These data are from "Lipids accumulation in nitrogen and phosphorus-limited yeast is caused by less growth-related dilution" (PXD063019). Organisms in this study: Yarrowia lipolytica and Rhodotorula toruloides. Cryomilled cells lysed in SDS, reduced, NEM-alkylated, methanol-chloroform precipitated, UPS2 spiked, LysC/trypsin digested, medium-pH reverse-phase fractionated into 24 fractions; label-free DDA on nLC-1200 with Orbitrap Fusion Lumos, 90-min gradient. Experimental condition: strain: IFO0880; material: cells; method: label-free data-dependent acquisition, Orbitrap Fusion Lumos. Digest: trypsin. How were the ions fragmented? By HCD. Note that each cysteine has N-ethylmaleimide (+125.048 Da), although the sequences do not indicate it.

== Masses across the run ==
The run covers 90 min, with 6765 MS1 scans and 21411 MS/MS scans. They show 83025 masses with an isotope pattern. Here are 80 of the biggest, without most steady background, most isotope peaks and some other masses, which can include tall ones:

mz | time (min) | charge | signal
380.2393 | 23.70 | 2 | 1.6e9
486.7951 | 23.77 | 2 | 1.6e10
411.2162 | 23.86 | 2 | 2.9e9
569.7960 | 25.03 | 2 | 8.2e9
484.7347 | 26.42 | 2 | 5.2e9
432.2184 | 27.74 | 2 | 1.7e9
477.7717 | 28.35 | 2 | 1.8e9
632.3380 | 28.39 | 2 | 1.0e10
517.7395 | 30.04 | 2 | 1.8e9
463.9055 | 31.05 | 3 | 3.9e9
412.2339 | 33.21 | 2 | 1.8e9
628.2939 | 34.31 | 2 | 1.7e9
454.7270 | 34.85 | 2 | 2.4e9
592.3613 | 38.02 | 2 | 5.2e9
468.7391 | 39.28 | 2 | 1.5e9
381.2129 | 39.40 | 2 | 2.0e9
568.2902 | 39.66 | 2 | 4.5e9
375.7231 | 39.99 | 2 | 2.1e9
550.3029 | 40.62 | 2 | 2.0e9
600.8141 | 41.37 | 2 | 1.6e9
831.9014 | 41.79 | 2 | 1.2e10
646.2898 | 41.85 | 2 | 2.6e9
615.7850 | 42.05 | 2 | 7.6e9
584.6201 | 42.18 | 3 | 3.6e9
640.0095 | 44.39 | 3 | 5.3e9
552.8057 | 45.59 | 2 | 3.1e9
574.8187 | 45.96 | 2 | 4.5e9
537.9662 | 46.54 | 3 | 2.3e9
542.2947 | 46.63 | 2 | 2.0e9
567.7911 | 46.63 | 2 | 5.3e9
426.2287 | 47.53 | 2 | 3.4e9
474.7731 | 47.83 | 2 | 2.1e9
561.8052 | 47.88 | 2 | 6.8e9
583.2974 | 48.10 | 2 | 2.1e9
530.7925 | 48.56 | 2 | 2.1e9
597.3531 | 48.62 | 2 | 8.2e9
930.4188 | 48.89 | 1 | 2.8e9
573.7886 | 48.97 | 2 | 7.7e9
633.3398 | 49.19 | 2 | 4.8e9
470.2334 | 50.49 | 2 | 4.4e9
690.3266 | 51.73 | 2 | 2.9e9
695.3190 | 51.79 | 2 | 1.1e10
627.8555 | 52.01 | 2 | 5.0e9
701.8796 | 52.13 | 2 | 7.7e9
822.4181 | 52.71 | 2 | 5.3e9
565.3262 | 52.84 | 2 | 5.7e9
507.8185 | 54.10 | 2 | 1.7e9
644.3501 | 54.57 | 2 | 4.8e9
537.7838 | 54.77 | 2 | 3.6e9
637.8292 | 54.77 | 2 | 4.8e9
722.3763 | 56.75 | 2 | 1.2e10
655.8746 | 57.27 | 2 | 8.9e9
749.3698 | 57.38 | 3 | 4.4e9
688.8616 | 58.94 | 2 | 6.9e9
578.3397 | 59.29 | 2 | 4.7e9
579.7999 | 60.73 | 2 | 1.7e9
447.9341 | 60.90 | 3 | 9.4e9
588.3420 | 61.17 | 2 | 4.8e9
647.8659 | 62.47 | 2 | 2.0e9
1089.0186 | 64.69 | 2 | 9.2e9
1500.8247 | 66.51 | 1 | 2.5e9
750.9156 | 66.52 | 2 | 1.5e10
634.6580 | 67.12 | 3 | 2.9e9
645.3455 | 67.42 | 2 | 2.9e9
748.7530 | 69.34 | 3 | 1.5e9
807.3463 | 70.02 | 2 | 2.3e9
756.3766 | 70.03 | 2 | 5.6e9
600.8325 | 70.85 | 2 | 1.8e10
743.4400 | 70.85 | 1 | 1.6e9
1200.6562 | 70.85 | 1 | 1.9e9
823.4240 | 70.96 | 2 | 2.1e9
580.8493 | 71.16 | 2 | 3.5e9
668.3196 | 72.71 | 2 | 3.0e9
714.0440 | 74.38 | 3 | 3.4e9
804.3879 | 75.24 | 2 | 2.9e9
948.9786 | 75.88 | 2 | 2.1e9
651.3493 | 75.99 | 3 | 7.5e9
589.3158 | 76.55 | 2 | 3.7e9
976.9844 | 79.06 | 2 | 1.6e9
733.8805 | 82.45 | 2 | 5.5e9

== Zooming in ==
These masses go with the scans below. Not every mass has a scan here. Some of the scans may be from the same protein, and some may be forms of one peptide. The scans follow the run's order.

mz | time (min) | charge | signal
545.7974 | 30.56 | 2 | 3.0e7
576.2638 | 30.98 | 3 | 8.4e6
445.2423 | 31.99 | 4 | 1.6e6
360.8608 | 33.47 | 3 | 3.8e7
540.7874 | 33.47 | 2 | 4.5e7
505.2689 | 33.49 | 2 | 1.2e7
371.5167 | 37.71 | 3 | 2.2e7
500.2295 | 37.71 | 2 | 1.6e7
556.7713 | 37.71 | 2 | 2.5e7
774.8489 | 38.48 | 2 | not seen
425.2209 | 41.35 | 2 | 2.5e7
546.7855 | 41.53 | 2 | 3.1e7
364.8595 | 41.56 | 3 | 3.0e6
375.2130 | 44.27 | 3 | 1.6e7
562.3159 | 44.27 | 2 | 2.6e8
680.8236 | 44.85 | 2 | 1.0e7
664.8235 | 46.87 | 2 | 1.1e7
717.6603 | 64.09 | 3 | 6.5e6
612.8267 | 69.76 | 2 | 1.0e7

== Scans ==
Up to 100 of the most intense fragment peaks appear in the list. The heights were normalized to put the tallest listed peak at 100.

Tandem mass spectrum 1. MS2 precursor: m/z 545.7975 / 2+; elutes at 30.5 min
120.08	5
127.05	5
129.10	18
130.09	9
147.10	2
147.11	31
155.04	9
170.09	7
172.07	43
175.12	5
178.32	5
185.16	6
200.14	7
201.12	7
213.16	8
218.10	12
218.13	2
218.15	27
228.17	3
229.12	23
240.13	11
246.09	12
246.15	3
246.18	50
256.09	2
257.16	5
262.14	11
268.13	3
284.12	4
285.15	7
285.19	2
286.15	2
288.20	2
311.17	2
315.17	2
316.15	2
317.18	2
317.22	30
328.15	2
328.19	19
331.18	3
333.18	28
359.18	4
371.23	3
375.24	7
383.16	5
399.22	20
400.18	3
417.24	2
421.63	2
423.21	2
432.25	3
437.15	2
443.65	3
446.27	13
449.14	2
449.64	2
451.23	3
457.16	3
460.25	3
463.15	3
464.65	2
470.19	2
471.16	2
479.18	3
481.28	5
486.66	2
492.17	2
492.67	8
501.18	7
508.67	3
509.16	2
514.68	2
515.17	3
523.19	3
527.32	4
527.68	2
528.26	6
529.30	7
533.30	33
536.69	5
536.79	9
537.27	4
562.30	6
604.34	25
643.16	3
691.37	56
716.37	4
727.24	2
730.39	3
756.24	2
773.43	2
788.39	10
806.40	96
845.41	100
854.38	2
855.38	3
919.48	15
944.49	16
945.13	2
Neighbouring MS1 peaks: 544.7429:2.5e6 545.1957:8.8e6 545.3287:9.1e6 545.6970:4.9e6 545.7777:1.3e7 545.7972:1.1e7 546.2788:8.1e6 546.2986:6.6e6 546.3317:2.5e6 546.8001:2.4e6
Possible sequences:
#1 ERYIPADVK (confidence 0.75)
Explained peaks:
129.10 y1-H2O
130.09 y1-NH3
147.11 y1
228.17 y2-H2O
246.18 y2
284.12 PAD internal
286.15 b2
423.21 b7++
432.25 y4
481.28 y8++
529.30 y5
562.30 b4
730.39 b6
845.41 b7
944.49 b8
Probably mixed in: GNIDSASASLR/2 at m/z 545.78, with b2 172.07, y1 175.12, b3 285.15, y3 375.24, b4 400.18, y5 533.30, y6 604.34, y7 691.37, y8 806.40, y9 919.48

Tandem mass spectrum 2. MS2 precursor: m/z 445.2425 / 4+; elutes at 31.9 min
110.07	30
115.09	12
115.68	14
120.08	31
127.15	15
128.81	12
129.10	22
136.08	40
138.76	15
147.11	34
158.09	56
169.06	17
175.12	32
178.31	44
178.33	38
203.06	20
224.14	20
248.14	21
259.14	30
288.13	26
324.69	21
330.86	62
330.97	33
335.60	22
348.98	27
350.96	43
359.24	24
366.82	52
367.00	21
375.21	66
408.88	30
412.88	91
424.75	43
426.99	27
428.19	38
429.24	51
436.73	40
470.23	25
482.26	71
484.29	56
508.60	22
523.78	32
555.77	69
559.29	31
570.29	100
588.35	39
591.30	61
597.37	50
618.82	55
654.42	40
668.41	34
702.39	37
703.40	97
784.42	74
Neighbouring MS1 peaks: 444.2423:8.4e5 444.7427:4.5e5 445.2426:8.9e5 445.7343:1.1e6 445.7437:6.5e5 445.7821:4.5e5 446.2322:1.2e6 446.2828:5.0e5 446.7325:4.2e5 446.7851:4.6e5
Possible sequences:
#1 IRDVLAM(+15.99)DVPSHRPR (confidence 0.99)
Explained peaks:
110.07 H immonium
158.09 y1-NH3
175.12 y1
375.21 y6++
424.75 y7++
429.24 precursor-CH4SO++++
482.26 y8++
484.29 b4
523.78 y9-CH4SO++
555.77 y9++
559.29 y10-CH4SO++
591.30 y10++
597.37 b5
668.41 b6

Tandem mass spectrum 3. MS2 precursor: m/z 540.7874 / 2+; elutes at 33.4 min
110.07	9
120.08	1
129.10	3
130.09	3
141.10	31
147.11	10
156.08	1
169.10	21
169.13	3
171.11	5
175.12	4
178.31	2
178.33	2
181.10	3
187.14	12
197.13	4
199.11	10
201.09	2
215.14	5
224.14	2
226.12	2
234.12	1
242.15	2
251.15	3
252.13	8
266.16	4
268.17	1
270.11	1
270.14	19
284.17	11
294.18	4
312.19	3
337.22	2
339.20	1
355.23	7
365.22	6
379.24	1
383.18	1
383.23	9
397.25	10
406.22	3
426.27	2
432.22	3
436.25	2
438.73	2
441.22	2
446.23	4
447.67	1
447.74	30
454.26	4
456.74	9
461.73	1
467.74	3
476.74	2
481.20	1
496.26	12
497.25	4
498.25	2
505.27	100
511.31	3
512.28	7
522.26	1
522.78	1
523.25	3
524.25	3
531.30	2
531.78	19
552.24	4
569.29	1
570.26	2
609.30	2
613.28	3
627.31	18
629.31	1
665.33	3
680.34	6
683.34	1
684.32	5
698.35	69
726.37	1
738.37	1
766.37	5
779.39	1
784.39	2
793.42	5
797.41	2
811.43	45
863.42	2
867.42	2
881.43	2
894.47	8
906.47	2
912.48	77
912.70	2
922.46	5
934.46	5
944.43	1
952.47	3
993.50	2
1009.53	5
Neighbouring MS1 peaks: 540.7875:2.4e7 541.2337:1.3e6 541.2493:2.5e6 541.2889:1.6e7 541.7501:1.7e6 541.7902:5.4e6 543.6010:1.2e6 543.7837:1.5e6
Possible sequences:
#1 APTLADDLHK (confidence 0.99)
Explained peaks:
110.07 H immonium
129.10 y1-H2O
130.09 y1-NH3
141.10 a2
147.11 y1
169.10 b2
171.11 PT-CO internal
181.10 PT-H2O internal
187.14 TL-CO internal
197.13 TL-H2O internal
199.11 PT internal
215.14 TL internal
242.15 a3
251.15 LH internal
252.13 b3-H2O
266.16 y2-H2O
270.14 b3
284.17 y2
294.18 PTL-H2O internal
312.19 PTL internal
355.23 a4
365.22 b4-H2O
379.24 y3-H2O
383.23 b4
397.25 y3
406.22 y7++
426.27 a5
436.25 b5-H2O
447.74 y8-H2O++
454.26 b5
456.74 y8++
467.74 b9++
481.20 DDLH internal
496.26 y9-H2O++
505.27 y9++
512.28 y4
531.78 precursor-H2O++
569.29 b6
609.30 y5-H2O
613.28 PTLADD internal
627.31 y5
680.34 y6-H2O
684.32 b7
698.35 y6
779.39 b8-H2O
793.42 y7-H2O
797.41 b8
811.43 y7
894.47 y8-H2O
906.47 a9
912.48 y8
934.46 b9
1009.53 y9

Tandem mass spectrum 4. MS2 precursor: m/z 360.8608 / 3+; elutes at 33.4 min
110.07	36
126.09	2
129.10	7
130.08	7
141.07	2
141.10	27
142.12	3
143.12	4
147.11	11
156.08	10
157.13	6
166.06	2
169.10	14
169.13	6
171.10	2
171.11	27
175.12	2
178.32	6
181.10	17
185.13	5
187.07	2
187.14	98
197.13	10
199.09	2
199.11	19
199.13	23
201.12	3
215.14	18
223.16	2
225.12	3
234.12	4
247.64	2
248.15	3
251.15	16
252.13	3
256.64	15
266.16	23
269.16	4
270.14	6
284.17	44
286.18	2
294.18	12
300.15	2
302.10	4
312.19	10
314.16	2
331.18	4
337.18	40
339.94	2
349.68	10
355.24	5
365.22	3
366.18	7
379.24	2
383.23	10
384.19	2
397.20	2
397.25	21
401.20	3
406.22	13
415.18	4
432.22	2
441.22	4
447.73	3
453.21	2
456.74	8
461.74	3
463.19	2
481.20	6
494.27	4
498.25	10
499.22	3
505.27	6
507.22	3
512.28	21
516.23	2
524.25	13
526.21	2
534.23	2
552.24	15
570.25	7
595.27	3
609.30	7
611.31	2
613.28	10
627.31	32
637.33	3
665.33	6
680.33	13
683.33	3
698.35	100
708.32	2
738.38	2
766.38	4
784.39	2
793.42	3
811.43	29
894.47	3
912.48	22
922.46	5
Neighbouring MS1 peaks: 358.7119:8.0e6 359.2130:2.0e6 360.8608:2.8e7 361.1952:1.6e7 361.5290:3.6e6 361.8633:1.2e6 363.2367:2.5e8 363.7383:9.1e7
Same neutral mass as scan 3, in a different charge state and at about the same time. The peaks in common include that scan's y4, y5, y6, y7, y7++, y8, y8++ and y9++.
Possible sequences:
#1 APTLADDLHK (confidence 0.99)
Explained peaks:
110.07 H immonium
129.10 y1-H2O
130.08 y1-NH3
141.10 a2
147.11 y1
157.13 LA-CO internal
169.10 b2
171.11 PT-CO internal
181.10 PT-H2O internal
185.13 LA internal
187.07 AD internal
187.14 TL-CO internal
197.13 TL-H2O internal
199.11 PT internal
199.13 y3++
215.14 TL internal
223.16 LH-CO internal
247.64 y4-H2O++
251.15 LH internal
252.13 b3-H2O
256.64 y4++
266.16 y2-H2O
270.14 b3
284.17 y2
286.18 TLA internal
294.18 PTL-H2O internal
300.15 LAD internal
302.10 ADD internal
312.19 PTL internal
314.16 y5++
337.18 y9+++
349.68 y6++
355.24 a4
365.22 b4-H2O
366.18 DLH internal
379.24 y3-H2O
383.23 b4
397.25 y3
401.20 TLAD internal
406.22 y7++
415.18 LADD internal
447.73 y8-H2O++
456.74 y8++
481.20 DDLH internal
494.27 y4-H2O
498.25 PTLAD internal
505.27 y9++
512.28 y4
609.30 y5-H2O
613.28 PTLADD internal
627.31 y5
680.33 y6-H2O
698.35 y6
793.42 y7-H2O
811.43 y7
894.47 y8-H2O
912.48 y8

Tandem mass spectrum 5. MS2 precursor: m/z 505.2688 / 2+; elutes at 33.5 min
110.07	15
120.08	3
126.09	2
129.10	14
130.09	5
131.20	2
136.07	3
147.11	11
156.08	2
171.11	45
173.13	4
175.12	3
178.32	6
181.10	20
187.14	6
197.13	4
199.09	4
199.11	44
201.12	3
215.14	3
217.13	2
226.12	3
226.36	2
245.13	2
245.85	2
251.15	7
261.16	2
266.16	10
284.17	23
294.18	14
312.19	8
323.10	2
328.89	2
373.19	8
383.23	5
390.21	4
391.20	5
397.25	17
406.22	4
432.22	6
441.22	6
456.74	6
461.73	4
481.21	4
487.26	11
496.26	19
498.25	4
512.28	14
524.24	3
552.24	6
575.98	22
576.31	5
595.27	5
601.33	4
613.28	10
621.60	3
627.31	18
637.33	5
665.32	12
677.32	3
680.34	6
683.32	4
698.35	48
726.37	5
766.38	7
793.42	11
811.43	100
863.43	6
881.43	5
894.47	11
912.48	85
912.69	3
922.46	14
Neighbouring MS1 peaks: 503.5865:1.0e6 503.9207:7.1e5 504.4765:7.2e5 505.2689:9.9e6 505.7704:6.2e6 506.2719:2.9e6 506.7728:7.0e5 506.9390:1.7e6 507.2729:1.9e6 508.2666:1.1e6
Relative to scan 3, the neutral mass is about 71.04 Da lighter. The two peak together, so the shorter may have broken off the longer in the ion source. The peaks in common include that scan's y3, y4, y5, y6, y7, y7++, y8 and y8++. Shifted by that mass: scan 3's b3 to 199.11 (b2 here), b4 to 312.19 (b3 here), b5 to 383.23 (b4 here), b6 to 498.25 (b5 here), b7 to 613.28 (b6 here).
Possible sequences:
#1 PTLADDLHK (confidence 0.99)
Explained peaks:
110.07 H immonium
129.10 y1-H2O
130.09 y1-NH3
147.11 y1
171.11 a2
181.10 b2-H2O
187.14 TL-CO internal
197.13 TL-H2O internal
199.11 b2
215.14 TL internal
251.15 LH internal
266.16 y2-H2O
284.17 y2
294.18 b3-H2O
312.19 b3
383.23 b4
397.25 y3
406.22 y7++
432.22 b8++
456.74 y8++
496.26 precursor-H2O++
498.25 b5
512.28 y4
595.27 b6-H2O
613.28 b6
627.31 y5
680.34 y6-H2O
698.35 y6
726.37 b7
793.42 y7-H2O
811.43 y7
863.43 b8
894.47 y8-H2O
912.48 y8

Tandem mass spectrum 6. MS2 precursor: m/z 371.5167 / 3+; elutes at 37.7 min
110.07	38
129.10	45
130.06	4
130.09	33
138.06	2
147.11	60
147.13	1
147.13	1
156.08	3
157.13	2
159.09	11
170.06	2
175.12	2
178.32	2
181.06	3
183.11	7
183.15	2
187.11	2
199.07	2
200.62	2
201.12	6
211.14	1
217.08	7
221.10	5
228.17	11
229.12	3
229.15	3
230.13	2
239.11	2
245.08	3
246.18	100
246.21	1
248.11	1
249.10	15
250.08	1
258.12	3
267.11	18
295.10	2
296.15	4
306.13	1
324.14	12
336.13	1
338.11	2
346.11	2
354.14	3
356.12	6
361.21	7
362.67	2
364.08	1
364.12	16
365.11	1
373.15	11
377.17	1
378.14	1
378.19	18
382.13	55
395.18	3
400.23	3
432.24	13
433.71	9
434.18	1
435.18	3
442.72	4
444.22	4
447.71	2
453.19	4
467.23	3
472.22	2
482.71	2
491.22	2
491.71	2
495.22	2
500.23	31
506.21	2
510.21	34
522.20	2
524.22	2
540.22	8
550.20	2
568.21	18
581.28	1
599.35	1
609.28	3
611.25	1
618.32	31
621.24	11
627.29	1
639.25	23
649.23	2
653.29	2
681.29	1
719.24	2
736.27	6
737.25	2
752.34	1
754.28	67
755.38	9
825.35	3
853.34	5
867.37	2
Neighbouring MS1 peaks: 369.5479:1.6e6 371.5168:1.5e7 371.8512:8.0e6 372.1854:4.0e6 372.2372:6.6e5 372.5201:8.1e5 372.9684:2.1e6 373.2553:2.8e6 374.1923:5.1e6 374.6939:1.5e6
Possible sequences:
#1 LDEHWADVK (confidence 0.99)
Explained peaks:
110.07 H immonium
129.10 y1-H2O
130.09 y1-NH3
147.11 y1
159.09 W immonium
201.12 a2
217.08 DE-CO internal
228.17 y2-H2O
229.12 b2
229.15 y2-NH3
230.13 WA-CO internal
239.11 EH-CO internal
245.08 DE internal
246.18 y2
248.11 b4++
249.10 EH-H2O internal
258.12 WA internal
267.11 EH internal
296.15 HW-CO internal
324.14 HW internal
361.21 y3
364.12 DEH-H2O internal
373.15 WAD internal
378.19 y6++
382.13 DEH internal
395.18 HWA internal
432.24 y4
433.71 y7-H2O++
434.18 b7++
435.18 EHW-H2O internal
442.72 y7++
453.19 EHW internal
467.23 a4
472.22 WADV internal
491.22 y8-H2O++
491.71 y8-NH3++
495.22 b4
500.23 y8++
510.21 HWAD internal
524.22 EHWA internal
568.21 DEHW internal
618.32 y5
681.29 b5
752.34 b6
755.38 y6
867.37 b7

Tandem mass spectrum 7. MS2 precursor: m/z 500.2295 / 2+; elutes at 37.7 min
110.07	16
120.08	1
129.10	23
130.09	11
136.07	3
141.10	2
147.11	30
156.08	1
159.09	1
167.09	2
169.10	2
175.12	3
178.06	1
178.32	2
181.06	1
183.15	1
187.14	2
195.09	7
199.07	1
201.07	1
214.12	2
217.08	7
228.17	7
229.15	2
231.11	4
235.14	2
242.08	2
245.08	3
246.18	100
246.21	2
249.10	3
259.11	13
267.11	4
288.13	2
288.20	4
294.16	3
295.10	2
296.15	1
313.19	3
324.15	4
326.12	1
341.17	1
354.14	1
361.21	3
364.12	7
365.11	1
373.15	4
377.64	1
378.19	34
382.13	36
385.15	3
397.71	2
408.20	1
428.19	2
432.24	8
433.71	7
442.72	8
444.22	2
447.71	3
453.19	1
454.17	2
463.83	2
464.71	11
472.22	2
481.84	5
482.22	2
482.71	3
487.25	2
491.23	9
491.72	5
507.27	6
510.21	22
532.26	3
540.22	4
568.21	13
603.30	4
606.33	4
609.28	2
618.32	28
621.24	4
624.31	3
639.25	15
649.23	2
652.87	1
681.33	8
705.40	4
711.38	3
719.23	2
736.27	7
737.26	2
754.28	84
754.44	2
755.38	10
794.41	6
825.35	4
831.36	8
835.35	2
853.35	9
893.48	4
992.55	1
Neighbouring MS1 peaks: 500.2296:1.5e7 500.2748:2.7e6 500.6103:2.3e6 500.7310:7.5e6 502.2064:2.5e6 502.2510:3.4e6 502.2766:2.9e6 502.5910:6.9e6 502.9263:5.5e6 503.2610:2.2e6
Relative to scan 6, the neutral mass is about 113.08 Da lighter. The two peak together, so the shorter may have broken off the longer in the ion source. The peaks in common include that scan's y1, y2, y3, y4, y5, y6, y6++ and y7++. Moved by the same mass, divided by the ion's charge: that scan's b4 to 382.13 (b3 here), b5 to 568.21 (b4 here), b6 to 639.25 (b5 here), b7 to 754.28 (b6 here), b7++ to 377.64 (b6++ here).
Possible sequences:
#1 DEHWADVK (confidence 0.99)
Explained peaks:
110.07 H immonium
129.10 y1-H2O
130.09 y1-NH3
147.11 y1
159.09 W immonium
217.08 a2
228.17 y2-H2O
229.15 y2-NH3
245.08 b2
246.18 y2
249.10 EH-H2O internal
267.11 EH internal
296.15 HW-CO internal
324.15 HW internal
354.14 a3
361.21 y3
364.12 b3-H2O
373.15 WAD internal
377.64 b6++
378.19 y6++
382.13 b3
432.24 y4
433.71 y7-H2O++
442.72 y7++
453.19 EHW internal
491.23 precursor-H2O++
491.72 precursor-NH3++
510.21 HWAD internal
540.22 a4
568.21 b4
618.32 y5
621.24 b5-H2O
639.25 b5
736.27 b6-H2O
754.28 b6
755.38 y6
825.35 a7
853.35 b7

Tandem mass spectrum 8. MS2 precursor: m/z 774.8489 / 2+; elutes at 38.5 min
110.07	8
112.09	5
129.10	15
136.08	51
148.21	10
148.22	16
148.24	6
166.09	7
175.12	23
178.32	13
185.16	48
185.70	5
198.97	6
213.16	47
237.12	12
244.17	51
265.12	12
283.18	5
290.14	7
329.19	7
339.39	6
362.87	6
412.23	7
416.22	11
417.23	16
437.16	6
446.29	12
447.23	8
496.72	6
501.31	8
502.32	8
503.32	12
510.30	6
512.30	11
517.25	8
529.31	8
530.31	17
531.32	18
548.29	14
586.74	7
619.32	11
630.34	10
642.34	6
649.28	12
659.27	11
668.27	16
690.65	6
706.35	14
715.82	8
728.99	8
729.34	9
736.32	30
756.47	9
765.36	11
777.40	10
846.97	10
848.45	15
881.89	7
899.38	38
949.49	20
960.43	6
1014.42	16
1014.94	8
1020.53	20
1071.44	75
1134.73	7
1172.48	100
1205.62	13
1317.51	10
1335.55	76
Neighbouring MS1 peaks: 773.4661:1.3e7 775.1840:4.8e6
Possible sequences:
#1 VLYTGDYSTEEDR with an M+1 precursor (confidence 0.99)
Explained peaks:
112.09 R-NH3 immonium
136.08 Y immonium
175.12 y1
185.16 a2
213.16 b2
265.12 YT internal
290.14 y2
586.74 y10++
649.28 y5
659.27 y11-H2O++
668.27 y11++
715.82 y12-H2O++
736.32 y6
899.38 y7
1014.42 y8
1071.44 y9
1172.48 y10
1317.51 y11-H2O
1335.55 y11

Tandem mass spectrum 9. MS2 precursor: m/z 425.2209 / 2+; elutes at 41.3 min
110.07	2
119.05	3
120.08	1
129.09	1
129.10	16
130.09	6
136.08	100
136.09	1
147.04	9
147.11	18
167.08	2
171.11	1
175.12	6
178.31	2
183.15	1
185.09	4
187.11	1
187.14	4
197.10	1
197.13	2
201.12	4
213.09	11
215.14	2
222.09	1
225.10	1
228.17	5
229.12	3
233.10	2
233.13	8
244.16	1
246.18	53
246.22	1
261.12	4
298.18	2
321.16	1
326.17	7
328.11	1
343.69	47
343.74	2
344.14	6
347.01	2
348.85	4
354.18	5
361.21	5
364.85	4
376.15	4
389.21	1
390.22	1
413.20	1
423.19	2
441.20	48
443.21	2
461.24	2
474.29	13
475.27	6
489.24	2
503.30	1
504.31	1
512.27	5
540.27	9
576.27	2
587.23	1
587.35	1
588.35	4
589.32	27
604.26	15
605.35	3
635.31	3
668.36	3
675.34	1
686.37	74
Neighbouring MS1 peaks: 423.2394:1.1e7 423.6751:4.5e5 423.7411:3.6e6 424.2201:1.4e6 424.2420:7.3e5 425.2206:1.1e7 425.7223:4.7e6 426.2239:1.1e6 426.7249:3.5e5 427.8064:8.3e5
Possible sequences:
#1 YPDLDVK (confidence 0.99)
Explained peaks:
129.10 y1-H2O
130.09 y1-NH3
136.08 Y immonium
147.11 y1
185.09 PD-CO internal
201.12 DL-CO internal
213.09 PD internal
228.17 y2-H2O
229.12 DL internal
233.13 a2
246.18 y2
261.12 b2
326.17 PDL internal
343.69 y6++
344.14 DLD internal
361.21 y3
376.15 b3
441.20 PDLD internal
443.21 DLDV internal
461.24 a4
489.24 b4
540.27 PDLDV internal
576.27 a5
589.32 y5
604.26 b5
668.36 y6-H2O
686.37 y6

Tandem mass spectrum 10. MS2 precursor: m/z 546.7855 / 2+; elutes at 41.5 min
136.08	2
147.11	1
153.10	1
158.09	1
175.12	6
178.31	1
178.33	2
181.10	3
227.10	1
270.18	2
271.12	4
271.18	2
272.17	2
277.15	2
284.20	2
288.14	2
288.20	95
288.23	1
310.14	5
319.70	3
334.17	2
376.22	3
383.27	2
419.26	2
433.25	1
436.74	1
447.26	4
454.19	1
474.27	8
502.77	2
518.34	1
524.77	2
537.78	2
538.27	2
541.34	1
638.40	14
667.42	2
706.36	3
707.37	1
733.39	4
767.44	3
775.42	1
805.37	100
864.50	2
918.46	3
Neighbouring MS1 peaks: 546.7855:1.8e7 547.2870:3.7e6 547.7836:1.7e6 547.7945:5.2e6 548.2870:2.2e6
Possible sequences:
#1 MRVTMADLR (confidence 0.99)
Explained peaks:
158.09 y1-NH3
175.12 y1
271.12 b2-NH3
271.18 y2-NH3
288.14 b2
288.20 y2
474.27 y4
537.78 precursor-H2O++
538.27 precursor-NH3++
706.36 y6
805.37 b7
918.46 b8

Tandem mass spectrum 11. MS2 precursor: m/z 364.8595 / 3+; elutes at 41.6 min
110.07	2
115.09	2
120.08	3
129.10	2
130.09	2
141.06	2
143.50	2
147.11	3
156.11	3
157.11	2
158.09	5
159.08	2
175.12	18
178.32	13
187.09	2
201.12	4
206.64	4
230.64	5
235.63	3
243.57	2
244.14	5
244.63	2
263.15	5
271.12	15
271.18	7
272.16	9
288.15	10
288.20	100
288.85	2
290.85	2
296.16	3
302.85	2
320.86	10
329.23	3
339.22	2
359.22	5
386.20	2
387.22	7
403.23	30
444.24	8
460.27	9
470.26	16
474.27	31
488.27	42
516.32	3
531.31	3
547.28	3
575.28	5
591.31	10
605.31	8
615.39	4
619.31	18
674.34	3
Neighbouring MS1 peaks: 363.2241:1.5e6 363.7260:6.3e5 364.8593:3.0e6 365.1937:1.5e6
Same neutral mass as scan 10, in a different charge state and at about the same time. Shared peaks include scan 10's b2, y1, y2 and y4.
Possible sequences:
#1 MRVTMADLR (confidence 0.99)
Explained peaks:
157.11 y1-H2O
158.09 y1-NH3
175.12 y1
201.12 VT internal
235.63 b4-H2O++
244.63 b4++
271.12 b2-NH3
271.18 y2-NH3
288.15 b2
288.20 y2
359.22 a3
386.20 y3-NH3
387.22 b3
403.23 y3
460.27 a4
470.26 b4-H2O
474.27 y4
488.27 b4
591.31 a5
605.31 y5
619.31 b5

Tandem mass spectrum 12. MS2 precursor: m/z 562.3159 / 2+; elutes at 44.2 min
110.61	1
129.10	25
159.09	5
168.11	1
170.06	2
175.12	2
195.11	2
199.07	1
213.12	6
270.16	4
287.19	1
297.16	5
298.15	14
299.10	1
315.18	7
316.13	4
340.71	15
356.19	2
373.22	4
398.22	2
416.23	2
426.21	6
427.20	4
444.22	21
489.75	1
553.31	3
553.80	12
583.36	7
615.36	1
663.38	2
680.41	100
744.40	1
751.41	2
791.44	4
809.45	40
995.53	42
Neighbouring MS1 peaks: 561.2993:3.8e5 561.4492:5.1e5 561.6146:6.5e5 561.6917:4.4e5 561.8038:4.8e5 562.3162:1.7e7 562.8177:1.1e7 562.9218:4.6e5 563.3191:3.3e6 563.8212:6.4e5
Possible sequences:
#1 KWEPPLPTR (confidence 0.99)
Explained peaks:
159.09 W immonium
175.12 y1
195.11 PP internal
287.19 a2
298.15 b2-NH3
315.18 b2
316.13 WE internal
340.71 y6++
356.19 y3-NH3
373.22 y3
416.23 a3
426.21 b3-H2O
427.20 b3-NH3
444.22 b3
489.75 y8-NH3++
553.31 precursor-H2O++
553.80 precursor-NH3++
583.36 y5
663.38 y6-NH3
680.41 y6
751.41 b6
791.44 y7-H2O
809.45 y7
995.53 y8

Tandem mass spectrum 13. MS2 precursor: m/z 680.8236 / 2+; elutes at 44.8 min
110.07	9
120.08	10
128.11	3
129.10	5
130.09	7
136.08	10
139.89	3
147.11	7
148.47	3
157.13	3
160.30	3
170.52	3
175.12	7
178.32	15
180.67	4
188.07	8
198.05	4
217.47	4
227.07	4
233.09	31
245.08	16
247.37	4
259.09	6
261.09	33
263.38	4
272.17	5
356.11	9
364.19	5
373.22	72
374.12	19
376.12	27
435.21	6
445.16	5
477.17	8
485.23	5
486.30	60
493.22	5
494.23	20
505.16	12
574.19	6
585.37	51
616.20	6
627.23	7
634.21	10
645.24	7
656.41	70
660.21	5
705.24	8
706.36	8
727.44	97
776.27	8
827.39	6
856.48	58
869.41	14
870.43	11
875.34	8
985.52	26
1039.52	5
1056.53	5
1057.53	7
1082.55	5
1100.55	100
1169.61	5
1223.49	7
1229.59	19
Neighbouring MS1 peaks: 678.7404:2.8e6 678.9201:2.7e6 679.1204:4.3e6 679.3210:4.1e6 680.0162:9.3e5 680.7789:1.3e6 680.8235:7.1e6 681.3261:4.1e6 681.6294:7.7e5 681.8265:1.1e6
Possible sequences:
#1 MEDEEAAVLPTR (confidence 0.99)
Explained peaks:
175.12 y1
227.07 ED-H2O internal
233.09 a2
245.08 ED internal
259.09 EE internal
261.09 b2
356.11 EDE-H2O internal
373.22 y3
374.12 EDE internal
376.12 b3
477.17 a4
486.30 y4
505.16 b4
585.37 y5
634.21 b5
656.41 y6
705.24 b6
727.44 y7
776.27 b7
856.48 y8
875.34 b8
985.52 y9
1082.55 y10-H2O
1100.55 y10
1229.59 y11

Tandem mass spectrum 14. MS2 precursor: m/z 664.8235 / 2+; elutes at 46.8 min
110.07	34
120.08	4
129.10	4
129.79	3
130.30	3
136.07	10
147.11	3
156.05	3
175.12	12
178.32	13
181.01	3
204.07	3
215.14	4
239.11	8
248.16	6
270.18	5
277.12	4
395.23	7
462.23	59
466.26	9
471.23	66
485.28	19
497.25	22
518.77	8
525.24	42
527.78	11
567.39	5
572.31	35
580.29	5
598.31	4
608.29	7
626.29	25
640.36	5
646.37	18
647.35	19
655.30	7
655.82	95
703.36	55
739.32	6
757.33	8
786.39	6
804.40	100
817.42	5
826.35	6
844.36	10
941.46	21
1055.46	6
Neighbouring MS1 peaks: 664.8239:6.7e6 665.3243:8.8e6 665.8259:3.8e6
Possible sequences:
#1 (-17.03)-QYIHTMSPNVR (confidence 0.99)
Explained peaks:
110.07 H immonium
136.07 Y immonium
175.12 y1
239.11 HT internal
462.23 y8-H2O++
471.23 y8++
485.28 y4
497.25 a4
518.77 y9-H2O++
525.24 b4
527.78 y9++
572.31 y5
608.29 b5-H2O
626.29 b5
655.82 precursor-H2O++
703.36 y6
739.32 b6-H2O
757.33 b6
786.39 y7-H2O
804.40 y7
826.35 b7-H2O
844.36 b7
941.46 y8
1055.46 b9

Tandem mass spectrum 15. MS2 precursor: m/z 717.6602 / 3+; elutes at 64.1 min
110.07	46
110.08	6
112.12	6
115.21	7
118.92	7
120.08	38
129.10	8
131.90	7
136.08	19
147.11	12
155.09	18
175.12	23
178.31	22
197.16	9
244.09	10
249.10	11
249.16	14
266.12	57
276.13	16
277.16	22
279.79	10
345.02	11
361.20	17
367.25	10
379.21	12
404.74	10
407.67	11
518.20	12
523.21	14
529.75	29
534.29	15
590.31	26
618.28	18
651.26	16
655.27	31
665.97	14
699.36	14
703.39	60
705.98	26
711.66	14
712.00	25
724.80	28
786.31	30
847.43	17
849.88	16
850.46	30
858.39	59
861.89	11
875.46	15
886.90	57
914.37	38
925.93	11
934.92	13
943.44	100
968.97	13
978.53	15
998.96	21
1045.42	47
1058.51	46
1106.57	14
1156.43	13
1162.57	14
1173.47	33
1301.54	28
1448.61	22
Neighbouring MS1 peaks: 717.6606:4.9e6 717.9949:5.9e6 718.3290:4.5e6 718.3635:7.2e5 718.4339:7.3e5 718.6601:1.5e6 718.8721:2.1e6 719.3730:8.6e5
Possible sequences:
#1 HQLGPGIFQQMQMHCDR (confidence 0.99)
Explained peaks:
110.07 H immonium
120.08 F immonium
175.12 y1
249.10 b2-NH3
266.12 b2
361.20 b3-H2O
379.21 b3
518.20 y3
523.21 y7++
590.31 b6
651.26 y9++
655.27 y4
703.39 b7
711.66 precursor-H2O+++
712.00 precursor-NH3+++
724.80 y10++
786.31 y5
849.88 y13-NH3++
850.46 b8
858.39 y13++
886.90 y14++
914.37 y6
934.92 y15-NH3++
943.44 y15++
978.53 b9
998.96 y16-NH3++
1045.42 y7
1106.57 b10
1156.43 y8-NH3
1173.47 y8
1301.54 y9
1448.61 y10

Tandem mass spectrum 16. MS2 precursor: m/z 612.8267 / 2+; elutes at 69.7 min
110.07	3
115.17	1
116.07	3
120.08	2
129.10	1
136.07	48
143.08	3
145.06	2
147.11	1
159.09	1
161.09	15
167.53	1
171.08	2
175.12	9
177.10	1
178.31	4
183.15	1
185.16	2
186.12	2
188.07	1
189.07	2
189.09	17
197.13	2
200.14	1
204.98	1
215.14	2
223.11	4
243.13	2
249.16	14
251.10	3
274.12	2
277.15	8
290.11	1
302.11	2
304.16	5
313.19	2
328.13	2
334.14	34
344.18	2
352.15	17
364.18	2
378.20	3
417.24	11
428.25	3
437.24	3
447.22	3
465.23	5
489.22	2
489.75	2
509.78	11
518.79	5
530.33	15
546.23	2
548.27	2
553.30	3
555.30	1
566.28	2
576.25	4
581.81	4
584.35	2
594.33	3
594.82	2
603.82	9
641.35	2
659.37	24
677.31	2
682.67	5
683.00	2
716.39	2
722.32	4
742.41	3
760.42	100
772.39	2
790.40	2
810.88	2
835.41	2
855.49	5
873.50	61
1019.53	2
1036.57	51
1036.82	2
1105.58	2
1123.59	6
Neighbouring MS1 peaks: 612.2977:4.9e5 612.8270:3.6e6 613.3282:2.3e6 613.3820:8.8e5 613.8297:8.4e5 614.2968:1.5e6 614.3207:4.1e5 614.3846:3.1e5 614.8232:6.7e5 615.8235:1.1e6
Possible sequences:
#1 TSYLTELIER (confidence 0.99)
Explained peaks:
136.07 Y immonium
161.09 a2
171.08 b2-H2O
175.12 y1
189.09 b2
197.13 LT-H2O internal
215.14 LT internal
223.11 SY-CO internal
243.13 EL internal
249.16 YL-CO internal
251.10 SY internal
277.15 YL internal
304.16 y2
334.14 b3-H2O
344.18 LTE internal
352.15 b3
364.18 SYL internal
378.20 YLT internal
417.24 y3
428.25 y7-H2O++
437.24 a4
447.22 b4-H2O
465.23 b4
509.78 y8-H2O++
518.79 y8++
530.33 y4
548.27 b5-H2O
553.30 y9-H2O++
566.28 b5
603.82 precursor-H2O++
641.35 y5-H2O
659.37 y5
677.31 b6-H2O
742.41 y6-H2O
760.42 y6
790.40 b7-H2O
855.49 y7-H2O
873.50 y7
1019.53 y8-NH3
1036.57 y8
1105.58 y9-H2O
1123.59 y9

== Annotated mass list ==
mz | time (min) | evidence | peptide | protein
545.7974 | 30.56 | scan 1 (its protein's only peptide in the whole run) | ERYIPADVK (uncertain) | BY PROTMAP: gi|342320347|gb|EGU12288.1| putative Hydrolase, TatD family protein [Rhodotorula glutinis ATCC 204091] (A0A0K3CRB0), if the peptide is right (rests on one peptide)
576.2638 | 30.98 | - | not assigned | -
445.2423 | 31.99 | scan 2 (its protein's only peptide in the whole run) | IRDVLAM(+15.99)DVPSHRPR | a variant or close relative of Proteophosphoglycan ppg4 (A0A2T0A1C1) (rests on one peptide)
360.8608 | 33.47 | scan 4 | APTLADDLHK | Endoribonuclease YSH1 (A0A0K3CD56)
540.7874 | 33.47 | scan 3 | APTLADDLHK | Endoribonuclease YSH1 (A0A0K3CD56)
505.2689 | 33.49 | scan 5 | PTLADDLHK | Endoribonuclease YSH1 (A0A0K3CD56)
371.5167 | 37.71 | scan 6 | LDEHWADVK | Endoribonuclease YSH1 (A0A0K3CD56)
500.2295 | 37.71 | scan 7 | DEHWADVK | Endoribonuclease YSH1 (A0A0K3CD56)
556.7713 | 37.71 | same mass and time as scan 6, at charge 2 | LDEHWADVK | Endoribonuclease YSH1 (A0A0K3CD56)
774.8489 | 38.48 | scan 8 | VLYTGDYSTEEDR with an M+1 precursor | Endoribonuclease YSH1 (A0A0K3CD56)
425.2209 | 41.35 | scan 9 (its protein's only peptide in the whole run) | YPDLDVK | BY PROTMAP: gi|472584477|gb|EMS22071.1| SWIB complex BAF60b domain-containing protein [Rhodosporidium toruloides NP11] gi|647395183|emb|CDR36416.1| RHTO0S02e01838g1_1 [Rhodosporidium toruloides] (A0A0K3CSC1) (rests on one peptide)
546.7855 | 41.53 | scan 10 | MRVTMADLR | 26S proteasome regulatory subunit 4 homolog (A0A2S9ZWU1)
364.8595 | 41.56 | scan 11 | MRVTMADLR | 26S proteasome regulatory subunit 4 homolog (A0A2S9ZWU1)
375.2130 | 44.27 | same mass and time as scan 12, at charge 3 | KWEPPLPTR | 26S proteasome regulatory subunit 4 homolog (A0A2S9ZWU1)
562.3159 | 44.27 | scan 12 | KWEPPLPTR | 26S proteasome regulatory subunit 4 homolog (A0A2S9ZWU1)
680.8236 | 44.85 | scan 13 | MEDEEAAVLPTR | Endoribonuclease YSH1 (A0A0K3CD56)
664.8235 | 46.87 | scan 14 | (-17.03)-QYIHTMSPNVR | Endoribonuclease YSH1 (A0A0K3CD56)
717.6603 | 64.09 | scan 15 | HQLGPGIFQQMQMHCDR | RHTO0S07e07074g1_1 (A0A061B813)
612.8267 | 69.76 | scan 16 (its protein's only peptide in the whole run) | TSYLTELIER | non-specific serine/threonine protein kinase (A0A061ARQ1) (rests on one peptide)

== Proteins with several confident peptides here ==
- Scans 3, 4, 5, 6, 7, 8, 13 and 14: 7 peptides of Endoribonuclease YSH1 (FGENESH: predicted gene_6.457, A0A0K3CD56). These scans cover residues 202-214, 314-324, 667-678, 775-783 and 826-835 of its 857 residues.
- Scans 10, 11 and 12: 2 peptides of 26S proteasome regulatory subunit 4 homolog (AAT19DRAFT_11458, A0A2S9ZWU1). These scans cover residues 3-11 and 391-399 of its 535 residues.